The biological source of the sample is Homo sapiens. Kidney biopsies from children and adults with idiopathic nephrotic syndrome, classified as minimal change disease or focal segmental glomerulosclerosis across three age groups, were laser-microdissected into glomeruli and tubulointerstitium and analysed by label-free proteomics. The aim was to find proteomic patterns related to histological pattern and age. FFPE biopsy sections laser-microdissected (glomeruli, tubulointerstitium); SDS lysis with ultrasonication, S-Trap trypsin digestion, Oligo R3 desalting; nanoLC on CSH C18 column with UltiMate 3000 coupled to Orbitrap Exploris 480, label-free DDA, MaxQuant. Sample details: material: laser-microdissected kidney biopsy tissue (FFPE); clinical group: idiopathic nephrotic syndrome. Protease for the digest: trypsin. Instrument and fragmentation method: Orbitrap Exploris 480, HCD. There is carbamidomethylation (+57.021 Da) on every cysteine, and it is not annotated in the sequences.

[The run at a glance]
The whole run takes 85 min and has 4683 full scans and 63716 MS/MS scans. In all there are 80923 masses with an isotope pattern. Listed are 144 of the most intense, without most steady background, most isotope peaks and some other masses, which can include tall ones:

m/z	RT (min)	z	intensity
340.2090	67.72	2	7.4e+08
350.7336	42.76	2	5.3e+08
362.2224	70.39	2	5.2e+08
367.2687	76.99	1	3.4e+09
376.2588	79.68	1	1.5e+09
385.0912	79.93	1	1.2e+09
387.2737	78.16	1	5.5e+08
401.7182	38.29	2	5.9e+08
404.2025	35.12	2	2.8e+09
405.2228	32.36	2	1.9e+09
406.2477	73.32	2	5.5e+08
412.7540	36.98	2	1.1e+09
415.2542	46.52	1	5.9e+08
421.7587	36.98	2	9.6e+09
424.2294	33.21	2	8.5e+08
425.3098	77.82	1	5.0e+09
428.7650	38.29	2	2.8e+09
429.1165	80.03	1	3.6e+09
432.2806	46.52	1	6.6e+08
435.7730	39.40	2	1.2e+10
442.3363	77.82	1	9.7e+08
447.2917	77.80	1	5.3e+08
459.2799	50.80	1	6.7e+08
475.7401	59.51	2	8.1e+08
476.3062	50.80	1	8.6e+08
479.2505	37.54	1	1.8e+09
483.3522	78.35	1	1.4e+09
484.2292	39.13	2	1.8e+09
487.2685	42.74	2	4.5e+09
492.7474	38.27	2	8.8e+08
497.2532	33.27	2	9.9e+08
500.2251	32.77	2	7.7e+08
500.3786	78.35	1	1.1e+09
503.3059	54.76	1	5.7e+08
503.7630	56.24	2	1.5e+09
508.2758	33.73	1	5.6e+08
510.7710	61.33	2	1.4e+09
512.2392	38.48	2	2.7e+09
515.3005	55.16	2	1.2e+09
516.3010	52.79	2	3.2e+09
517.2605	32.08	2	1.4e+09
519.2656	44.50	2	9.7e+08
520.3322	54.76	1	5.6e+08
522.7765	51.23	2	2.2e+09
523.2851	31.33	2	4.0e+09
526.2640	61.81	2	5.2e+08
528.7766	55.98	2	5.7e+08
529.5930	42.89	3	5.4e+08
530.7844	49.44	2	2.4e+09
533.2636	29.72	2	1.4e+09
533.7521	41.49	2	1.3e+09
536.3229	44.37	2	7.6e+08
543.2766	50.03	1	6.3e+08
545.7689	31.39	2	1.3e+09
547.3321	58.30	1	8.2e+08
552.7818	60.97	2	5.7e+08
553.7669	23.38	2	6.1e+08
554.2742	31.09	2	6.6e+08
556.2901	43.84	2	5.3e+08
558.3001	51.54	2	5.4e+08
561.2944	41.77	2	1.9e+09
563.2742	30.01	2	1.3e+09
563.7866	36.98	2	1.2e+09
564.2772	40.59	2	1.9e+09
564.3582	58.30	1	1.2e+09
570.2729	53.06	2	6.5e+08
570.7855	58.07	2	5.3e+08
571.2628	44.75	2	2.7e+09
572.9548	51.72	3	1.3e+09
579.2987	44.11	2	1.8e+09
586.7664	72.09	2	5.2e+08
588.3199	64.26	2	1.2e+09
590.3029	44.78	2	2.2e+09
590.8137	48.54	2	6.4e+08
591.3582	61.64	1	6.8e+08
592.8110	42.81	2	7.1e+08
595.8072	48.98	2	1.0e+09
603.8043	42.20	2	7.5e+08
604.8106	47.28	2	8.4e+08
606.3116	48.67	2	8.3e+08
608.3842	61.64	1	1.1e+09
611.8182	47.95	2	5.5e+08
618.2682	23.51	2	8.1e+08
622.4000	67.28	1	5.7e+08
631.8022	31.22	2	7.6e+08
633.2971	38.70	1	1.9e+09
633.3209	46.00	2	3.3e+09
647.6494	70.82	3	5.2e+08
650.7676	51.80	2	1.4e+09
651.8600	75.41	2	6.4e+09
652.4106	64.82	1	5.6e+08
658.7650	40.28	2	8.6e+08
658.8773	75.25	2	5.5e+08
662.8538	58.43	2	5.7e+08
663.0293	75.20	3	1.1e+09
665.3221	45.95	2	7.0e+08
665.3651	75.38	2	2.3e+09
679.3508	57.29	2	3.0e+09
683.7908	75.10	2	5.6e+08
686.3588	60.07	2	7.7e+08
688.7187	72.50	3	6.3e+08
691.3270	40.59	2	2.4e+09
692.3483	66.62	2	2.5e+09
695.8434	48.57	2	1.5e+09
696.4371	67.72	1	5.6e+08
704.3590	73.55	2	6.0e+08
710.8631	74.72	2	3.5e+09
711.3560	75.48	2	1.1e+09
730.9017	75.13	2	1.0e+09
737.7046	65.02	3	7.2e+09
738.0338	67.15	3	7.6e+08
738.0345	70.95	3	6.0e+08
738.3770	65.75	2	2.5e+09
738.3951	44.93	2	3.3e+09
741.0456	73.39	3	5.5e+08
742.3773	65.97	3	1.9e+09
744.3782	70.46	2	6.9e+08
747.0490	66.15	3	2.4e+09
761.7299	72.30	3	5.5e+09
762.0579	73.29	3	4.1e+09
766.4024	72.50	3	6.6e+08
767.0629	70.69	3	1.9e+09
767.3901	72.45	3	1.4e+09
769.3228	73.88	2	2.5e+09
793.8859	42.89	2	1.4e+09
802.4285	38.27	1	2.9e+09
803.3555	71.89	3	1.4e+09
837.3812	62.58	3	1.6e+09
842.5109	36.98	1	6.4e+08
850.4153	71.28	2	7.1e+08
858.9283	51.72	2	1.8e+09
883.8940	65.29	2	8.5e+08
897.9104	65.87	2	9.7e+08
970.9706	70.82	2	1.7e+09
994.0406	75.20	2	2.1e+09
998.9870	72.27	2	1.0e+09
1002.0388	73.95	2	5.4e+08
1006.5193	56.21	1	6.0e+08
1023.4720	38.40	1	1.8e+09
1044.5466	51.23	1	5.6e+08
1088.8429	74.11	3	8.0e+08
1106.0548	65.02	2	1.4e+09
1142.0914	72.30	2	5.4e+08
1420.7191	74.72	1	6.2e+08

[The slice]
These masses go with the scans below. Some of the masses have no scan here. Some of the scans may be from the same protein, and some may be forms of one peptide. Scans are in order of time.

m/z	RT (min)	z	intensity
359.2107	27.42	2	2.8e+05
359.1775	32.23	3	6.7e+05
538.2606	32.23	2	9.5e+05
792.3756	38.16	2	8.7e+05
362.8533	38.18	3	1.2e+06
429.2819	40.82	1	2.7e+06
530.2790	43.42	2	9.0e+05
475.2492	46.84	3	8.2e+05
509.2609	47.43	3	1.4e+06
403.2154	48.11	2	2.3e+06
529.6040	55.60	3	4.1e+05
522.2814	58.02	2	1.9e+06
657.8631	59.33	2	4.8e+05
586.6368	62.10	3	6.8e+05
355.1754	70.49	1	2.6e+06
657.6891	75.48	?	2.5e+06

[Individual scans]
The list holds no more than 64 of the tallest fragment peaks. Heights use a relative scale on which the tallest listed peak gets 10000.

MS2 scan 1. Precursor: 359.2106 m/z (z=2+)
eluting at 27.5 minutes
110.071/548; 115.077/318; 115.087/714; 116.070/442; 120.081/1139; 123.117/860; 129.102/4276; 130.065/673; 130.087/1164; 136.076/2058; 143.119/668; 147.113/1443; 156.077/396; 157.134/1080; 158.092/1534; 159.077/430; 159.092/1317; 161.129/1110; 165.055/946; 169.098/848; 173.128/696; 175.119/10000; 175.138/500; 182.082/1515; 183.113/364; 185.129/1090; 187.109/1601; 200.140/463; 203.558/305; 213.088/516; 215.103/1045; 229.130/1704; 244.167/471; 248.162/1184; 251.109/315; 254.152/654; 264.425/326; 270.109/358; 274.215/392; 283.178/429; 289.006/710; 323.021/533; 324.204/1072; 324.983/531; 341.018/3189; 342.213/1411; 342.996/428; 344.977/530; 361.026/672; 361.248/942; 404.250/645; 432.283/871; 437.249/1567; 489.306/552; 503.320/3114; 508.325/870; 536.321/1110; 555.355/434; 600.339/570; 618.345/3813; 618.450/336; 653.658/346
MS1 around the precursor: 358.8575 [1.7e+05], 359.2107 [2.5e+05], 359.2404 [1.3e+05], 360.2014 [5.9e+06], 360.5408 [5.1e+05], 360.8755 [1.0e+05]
Likeliest peptide: VDGVVTK
Match confidence: low
Other possibilities: VDALATK [very low]
Different peptides fit this precursor.
Peak assignments (best match):
129.102: y1-H2O
130.087: y1-NH3
147.113: y1
187.109: a2
215.103: b2
248.162: y2
503.320: y5
600.339: y6-H2O
618.345: y6

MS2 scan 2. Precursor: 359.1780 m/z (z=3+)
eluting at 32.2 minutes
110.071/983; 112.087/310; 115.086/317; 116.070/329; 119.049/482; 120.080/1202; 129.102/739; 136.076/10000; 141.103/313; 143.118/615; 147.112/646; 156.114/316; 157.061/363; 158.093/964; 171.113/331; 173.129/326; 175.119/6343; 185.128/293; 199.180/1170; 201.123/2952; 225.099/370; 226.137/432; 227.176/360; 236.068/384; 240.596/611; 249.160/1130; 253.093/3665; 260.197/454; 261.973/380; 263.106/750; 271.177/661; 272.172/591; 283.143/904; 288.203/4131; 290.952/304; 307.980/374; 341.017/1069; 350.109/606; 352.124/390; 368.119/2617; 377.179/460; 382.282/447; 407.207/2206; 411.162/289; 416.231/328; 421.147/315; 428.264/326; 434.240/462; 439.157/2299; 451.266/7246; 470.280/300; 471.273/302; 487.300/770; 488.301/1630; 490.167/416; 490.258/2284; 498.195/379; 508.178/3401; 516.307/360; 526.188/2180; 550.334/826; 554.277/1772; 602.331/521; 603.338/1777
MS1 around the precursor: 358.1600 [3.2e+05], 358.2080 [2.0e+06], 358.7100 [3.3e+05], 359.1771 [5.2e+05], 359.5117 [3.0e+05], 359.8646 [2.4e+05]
Likeliest peptide: DHDASVYLR
Match confidence: very high
Peak assignments:
110.071: imm H
112.087: imm R-NH3
136.076: imm Y
158.093: y1-NH3
175.119: y1
225.099: a2
226.137: y3++
253.093: b2
271.177: y2-NH3
288.203: y2
350.109: b3-H2O
368.119: b3
411.162: a4
421.147: b4-H2O
434.240: y3-NH3
439.157: b4
451.266: y3
498.195: a5
508.178: b5-H2O
526.188: b5
550.334: y4

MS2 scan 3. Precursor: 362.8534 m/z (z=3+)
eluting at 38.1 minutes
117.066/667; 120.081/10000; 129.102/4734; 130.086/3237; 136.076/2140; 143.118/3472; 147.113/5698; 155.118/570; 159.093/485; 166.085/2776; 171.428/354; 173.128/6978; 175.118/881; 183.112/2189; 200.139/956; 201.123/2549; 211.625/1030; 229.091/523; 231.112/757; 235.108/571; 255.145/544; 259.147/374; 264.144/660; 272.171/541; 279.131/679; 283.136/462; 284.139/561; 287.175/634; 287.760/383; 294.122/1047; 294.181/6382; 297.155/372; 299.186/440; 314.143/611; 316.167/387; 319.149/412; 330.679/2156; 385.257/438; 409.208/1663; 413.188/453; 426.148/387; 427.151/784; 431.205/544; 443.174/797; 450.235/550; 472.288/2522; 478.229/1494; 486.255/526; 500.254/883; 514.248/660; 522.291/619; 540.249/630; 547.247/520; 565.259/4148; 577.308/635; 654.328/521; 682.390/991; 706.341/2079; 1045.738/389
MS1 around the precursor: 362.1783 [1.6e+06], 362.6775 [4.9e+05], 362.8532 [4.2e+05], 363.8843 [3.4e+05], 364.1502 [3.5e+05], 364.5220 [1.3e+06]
Likeliest peptide: SGK(me)YDLDFK
Match confidence: moderate
Other possibilities: SGKYD(me)LDFK [very low]
Same sequence; the site is what is uncertain.
Peak assignments (best match):
117.066: a2
120.081: imm F
129.102: y1-H2O
130.086: y1-NH3
136.076: imm Y
147.113: y1
200.139: internal GK(me)
283.136: b5++
287.175: b3
294.181: y2
409.208: y3
450.235: b4
478.229: internal GK(me)YD
500.254: y8++
522.291: y4
547.247: b5-H2O
565.259: b5

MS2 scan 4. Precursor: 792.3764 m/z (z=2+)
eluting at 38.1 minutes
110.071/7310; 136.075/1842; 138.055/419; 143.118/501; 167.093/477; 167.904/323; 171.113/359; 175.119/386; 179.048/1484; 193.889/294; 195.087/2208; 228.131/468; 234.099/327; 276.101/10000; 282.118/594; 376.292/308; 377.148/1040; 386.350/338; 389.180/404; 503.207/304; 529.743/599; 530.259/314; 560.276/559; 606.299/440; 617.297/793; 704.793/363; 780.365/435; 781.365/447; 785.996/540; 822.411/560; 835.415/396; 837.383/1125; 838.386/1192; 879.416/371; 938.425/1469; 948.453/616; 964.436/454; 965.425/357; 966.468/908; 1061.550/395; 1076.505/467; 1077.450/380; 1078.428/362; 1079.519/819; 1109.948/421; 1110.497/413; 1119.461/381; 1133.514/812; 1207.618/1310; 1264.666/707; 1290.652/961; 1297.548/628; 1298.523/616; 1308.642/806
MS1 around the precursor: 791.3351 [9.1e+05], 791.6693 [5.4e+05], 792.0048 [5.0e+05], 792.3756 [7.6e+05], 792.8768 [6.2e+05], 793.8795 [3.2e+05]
Likeliest peptide: VAGVETQHGSIQTPC
Match confidence: very high
Peak assignments:
110.071: imm H
143.118: a2
167.093: internal HG-CO
171.113: b2
179.048: y1
195.087: internal HG
228.131: b3
276.101: y2
282.118: internal HGS
377.148: y3
822.411: b8
879.416: b9
948.453: b10-H2O
966.468: b10
1061.550: b11-H2O
1110.497: y10-H2O
1207.618: b12
1290.652: b13-H2O
1308.642: b13

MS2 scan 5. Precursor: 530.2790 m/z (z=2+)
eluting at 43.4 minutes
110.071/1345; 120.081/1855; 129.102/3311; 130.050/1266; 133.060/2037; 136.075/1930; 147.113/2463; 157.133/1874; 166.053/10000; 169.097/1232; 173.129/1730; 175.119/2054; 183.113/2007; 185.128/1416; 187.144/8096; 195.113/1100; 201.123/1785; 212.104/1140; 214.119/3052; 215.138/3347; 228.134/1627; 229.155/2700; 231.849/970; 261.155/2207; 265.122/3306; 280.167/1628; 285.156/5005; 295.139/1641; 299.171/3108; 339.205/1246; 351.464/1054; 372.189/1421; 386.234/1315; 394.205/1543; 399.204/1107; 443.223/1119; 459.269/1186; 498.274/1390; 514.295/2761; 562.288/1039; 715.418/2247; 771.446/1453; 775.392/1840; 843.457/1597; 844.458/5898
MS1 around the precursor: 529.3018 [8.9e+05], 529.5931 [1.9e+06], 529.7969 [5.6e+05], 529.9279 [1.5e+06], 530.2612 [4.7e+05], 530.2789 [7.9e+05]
Likeliest peptide: VNAVNPTVVM(ox)
Match confidence: very high
Peak assignments:
166.053: y1
201.123: y2-CH4SO
214.119: b2
265.122: y2
285.156: b3
498.274: b5
562.288: y5
775.392: y7

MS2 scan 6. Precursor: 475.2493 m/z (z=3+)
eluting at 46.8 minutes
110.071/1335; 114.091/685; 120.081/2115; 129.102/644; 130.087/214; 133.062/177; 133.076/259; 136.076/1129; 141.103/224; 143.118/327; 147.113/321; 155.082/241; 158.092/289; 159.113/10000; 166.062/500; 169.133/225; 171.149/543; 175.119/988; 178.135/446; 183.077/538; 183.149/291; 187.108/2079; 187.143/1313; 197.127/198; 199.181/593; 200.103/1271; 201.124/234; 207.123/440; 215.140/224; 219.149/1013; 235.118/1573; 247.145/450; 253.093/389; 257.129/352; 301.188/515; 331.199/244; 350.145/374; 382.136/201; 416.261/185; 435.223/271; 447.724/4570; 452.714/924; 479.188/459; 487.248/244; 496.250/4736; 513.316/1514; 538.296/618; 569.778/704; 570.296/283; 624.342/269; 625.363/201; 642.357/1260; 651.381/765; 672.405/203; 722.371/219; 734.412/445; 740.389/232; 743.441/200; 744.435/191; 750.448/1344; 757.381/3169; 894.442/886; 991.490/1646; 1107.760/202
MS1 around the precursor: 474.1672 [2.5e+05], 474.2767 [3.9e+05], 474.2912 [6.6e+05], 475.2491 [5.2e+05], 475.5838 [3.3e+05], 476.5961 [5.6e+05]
Likeliest peptide: SVVFPHDEPLAGR
Match confidence: very high
Peak assignments:
110.071: imm H
120.081: imm F
158.092: y1-NH3
159.113: a2
175.119: y1
187.108: b2
207.123: internal PH-CO
219.149: internal VF-CO
235.118: internal PH
247.145: internal VF
253.093: internal HD
350.145: internal PHD
382.136: internal HDE
416.261: y4
447.724: y8++
479.188: internal PHDE
487.248: y9-H2O++
496.250: y9++
513.316: y5
624.342: y6-H2O
642.357: y6
757.381: y7
894.442: y8
991.490: y9

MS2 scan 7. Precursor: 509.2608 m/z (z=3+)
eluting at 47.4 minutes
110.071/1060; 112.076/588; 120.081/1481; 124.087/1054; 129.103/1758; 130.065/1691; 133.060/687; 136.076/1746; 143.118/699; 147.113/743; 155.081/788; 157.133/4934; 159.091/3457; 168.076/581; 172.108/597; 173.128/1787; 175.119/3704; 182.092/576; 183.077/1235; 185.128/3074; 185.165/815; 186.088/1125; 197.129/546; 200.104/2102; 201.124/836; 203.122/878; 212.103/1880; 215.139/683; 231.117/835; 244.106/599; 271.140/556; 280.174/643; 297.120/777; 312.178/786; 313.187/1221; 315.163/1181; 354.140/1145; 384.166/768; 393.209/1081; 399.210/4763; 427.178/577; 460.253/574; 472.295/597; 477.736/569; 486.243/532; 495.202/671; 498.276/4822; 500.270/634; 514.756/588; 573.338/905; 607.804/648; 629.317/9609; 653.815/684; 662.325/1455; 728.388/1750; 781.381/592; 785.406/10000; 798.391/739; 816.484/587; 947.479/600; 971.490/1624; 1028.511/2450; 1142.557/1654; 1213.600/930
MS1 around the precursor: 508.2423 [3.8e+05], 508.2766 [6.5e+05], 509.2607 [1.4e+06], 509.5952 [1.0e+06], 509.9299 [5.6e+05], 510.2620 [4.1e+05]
Likeliest peptide: LAQANGWGVMVSHR
Match confidence: very high
Peak assignments:
110.071: imm H
157.133: a2
159.091: imm W
172.108: internal AQ-CO
175.119: y1
185.128: b2
186.088: internal AN
200.104: internal AQ
203.122: internal VM-CO
231.117: internal VM
244.106: internal GW
271.140: internal AQA
312.178: y2
313.187: b3
315.163: y5++
393.209: y7++
399.210: y3
477.736: y8-NH3++
486.243: y8++
514.756: y9++
629.317: y5
662.325: y12-H2O++
728.388: y6
785.406: y7
798.391: b8
971.490: y8
1028.511: b10
1142.557: y10
1213.600: y11

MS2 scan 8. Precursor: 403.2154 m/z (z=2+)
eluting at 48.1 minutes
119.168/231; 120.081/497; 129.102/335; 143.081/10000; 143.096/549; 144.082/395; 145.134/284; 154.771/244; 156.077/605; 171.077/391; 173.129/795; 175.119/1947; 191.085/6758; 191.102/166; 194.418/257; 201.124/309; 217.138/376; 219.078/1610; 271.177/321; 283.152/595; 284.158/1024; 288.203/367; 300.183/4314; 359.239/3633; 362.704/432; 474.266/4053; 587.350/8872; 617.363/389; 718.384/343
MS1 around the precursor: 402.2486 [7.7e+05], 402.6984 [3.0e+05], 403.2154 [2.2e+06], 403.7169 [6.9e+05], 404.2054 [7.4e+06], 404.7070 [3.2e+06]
Likeliest peptide: SMLDAIR
Match confidence: very high
Peak assignments:
175.119: y1
191.085: a2
219.078: b2
271.177: y2-NH3
288.203: y2
359.239: y3
474.266: y4
587.350: y5
718.384: y6

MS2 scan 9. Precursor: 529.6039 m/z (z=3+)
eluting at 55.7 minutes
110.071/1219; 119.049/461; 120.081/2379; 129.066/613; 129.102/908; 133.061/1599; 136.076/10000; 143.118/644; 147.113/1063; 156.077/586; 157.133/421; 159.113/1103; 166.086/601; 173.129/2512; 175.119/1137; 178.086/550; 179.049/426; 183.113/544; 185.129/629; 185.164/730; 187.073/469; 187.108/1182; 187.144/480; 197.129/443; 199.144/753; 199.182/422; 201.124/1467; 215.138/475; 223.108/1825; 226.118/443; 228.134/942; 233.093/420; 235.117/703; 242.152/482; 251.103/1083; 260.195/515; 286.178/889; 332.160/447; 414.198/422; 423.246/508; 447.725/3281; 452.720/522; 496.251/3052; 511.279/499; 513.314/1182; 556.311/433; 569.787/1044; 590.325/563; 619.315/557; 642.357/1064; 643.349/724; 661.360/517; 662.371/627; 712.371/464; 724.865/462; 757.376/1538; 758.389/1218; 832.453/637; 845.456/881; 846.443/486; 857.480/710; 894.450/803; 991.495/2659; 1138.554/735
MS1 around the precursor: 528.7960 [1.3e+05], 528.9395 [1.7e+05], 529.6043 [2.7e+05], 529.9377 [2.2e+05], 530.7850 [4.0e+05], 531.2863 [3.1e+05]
Compared with scan 6, the neutral mass is about 163.06 Da heavier. The peaks in common include scan 6's y1, y5, y6, y8, y8++, y9 and y9++.
Likeliest peptide: YSVVFPHDEPLAGR
Match confidence: very high
Peak assignments:
110.071: imm H
120.081: imm F
129.066: internal AG
136.076: imm Y
157.133: internal LA-CO
159.113: internal SV-CO
175.119: y1
185.129: internal LA
187.108: internal SV
199.144: internal VV
223.108: a2
233.093: b2-H2O
235.117: internal PH
251.103: b2
286.178: internal SVV
332.160: b3-H2O
447.725: y8++
496.251: y9++
513.314: y5
569.787: y10++
619.315: y11++
642.357: y6
712.371: y13++
894.450: y8
991.495: y9
1138.554: y10

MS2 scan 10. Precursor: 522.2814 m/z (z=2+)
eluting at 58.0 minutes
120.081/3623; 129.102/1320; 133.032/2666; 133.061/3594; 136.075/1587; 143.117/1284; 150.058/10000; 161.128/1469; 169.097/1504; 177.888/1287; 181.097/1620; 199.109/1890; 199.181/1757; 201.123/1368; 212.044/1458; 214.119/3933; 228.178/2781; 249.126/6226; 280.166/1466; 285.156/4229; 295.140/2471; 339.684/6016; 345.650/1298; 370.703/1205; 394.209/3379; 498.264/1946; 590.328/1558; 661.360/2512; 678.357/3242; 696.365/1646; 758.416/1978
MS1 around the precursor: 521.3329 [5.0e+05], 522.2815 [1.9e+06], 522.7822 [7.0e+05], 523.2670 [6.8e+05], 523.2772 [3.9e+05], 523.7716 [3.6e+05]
Relative to scan 5, the neutral mass is about 16.00 Da lighter. Recurring here: that scan's b2, b3 and b5. Shifted by that mass: that scan's y1 to 150.058, y2 to 249.126.
Likeliest peptide: VNAVNPTVVM
Match confidence: very high
Peak assignments:
150.058: y1
214.119: b2
249.126: y2
285.156: b3
498.264: b5
678.357: b7-H2O
696.365: b7

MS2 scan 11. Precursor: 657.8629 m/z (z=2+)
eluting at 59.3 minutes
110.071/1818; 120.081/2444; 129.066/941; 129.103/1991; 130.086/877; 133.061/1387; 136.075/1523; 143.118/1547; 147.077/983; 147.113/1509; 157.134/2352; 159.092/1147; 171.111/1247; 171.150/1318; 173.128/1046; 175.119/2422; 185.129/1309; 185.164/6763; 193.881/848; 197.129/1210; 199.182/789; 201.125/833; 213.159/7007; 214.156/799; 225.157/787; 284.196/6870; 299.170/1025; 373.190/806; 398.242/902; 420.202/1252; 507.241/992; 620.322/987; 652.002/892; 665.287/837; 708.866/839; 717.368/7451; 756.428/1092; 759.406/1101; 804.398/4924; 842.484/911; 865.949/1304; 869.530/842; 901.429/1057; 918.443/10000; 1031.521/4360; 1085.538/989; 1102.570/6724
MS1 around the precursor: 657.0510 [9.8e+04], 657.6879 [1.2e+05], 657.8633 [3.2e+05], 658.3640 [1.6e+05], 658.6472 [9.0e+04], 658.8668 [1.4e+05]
Likeliest peptide: LVALNSPLSGGMR
Match confidence: very high
Peak assignments:
143.118: internal VA-CO
157.134: internal AL-CO
171.111: internal VA
173.128: internal LS-CO
175.119: y1
185.129: internal AL
185.164: a2
201.125: internal LS
213.159: b2
284.196: b3
299.170: internal ALN
420.202: y4
507.241: y5
620.322: y6
717.368: y7
804.398: y8
901.429: y9-NH3
918.443: y9
1031.521: y10
1085.538: y11-NH3
1102.570: y11

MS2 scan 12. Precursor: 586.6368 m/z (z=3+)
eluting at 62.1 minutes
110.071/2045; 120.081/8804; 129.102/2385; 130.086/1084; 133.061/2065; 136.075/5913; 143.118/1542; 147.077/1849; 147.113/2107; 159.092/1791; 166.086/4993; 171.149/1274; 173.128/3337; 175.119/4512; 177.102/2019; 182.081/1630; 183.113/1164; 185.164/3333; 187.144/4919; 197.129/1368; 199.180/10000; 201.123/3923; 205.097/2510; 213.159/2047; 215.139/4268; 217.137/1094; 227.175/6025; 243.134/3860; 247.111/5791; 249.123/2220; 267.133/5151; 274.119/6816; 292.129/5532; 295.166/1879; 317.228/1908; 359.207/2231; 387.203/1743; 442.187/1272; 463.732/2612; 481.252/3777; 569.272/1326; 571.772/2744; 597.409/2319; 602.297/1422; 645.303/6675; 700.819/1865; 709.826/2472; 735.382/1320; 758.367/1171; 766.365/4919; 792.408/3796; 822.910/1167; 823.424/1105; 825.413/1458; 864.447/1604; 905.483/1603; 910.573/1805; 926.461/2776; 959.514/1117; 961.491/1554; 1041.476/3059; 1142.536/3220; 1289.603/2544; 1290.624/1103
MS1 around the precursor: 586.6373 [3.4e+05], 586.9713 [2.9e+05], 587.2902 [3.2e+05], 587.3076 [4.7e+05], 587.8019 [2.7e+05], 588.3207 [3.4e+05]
Likeliest peptide: LLLEFTDTSYEEK(me)R
Match confidence: moderate
Other possibilities: LLLEFTDTSYE(me)EKR [very low]; LLLEFTDTSYEE(me)KR [very low]
Same sequence; the site is what is uncertain.
Peak assignments (best match):
120.081: imm F
136.075: imm Y
175.119: y1
199.180: a2
215.139: internal LE-CO
227.175: b2
243.134: internal LE
249.123: internal FT
317.228: y2
463.732: y7++
571.772: y9++
645.303: y10++
700.819: y11-H2O++
709.826: y11++
766.365: y12++
792.408: b13++
822.910: y13++
825.413: y6
926.461: y7
1041.476: y8
1142.536: y9
1289.603: y10

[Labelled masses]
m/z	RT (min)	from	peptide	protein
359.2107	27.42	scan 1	VDGVVTK (only a guess)	-
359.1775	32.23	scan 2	DHDASVYLR	SARDH
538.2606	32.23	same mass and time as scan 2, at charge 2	DHDASVYLR	SARDH
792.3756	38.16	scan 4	VAGVETQHGSIQTPC	SARDH
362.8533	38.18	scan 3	SGK(me)YDLDFK (site uncertain)	ENO1
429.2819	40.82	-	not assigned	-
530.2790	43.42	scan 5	VNAVNPTVVM(ox)	DCXR
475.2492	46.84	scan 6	SVVFPHDEPLAGR	SARDH
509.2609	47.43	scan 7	LAQANGWGVMVSHR	ENO1
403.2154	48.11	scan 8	SMLDAIR	GDA
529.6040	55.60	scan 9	YSVVFPHDEPLAGR	SARDH
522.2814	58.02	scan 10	VNAVNPTVVM	DCXR
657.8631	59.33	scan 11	LVALNSPLSGGMR	COL18A1
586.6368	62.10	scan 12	LLLEFTDTSYEEK(me)R (site uncertain)	GSTM3
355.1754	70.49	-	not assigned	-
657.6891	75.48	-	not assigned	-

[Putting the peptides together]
- Scans 2, 4, 6 and 9: 4 peptides of Sarcosine dehydrogenase, mitochondrial (SARDH, Q9UL12). These scans cover residues 252-266, 312-320 and 468-481 of its 918 residues.
- Scans 3 and 7: 2 peptides of Alpha-enolase (ENO1, P06733). These scans cover residues 254-262 and 359-372 of its 434 residues.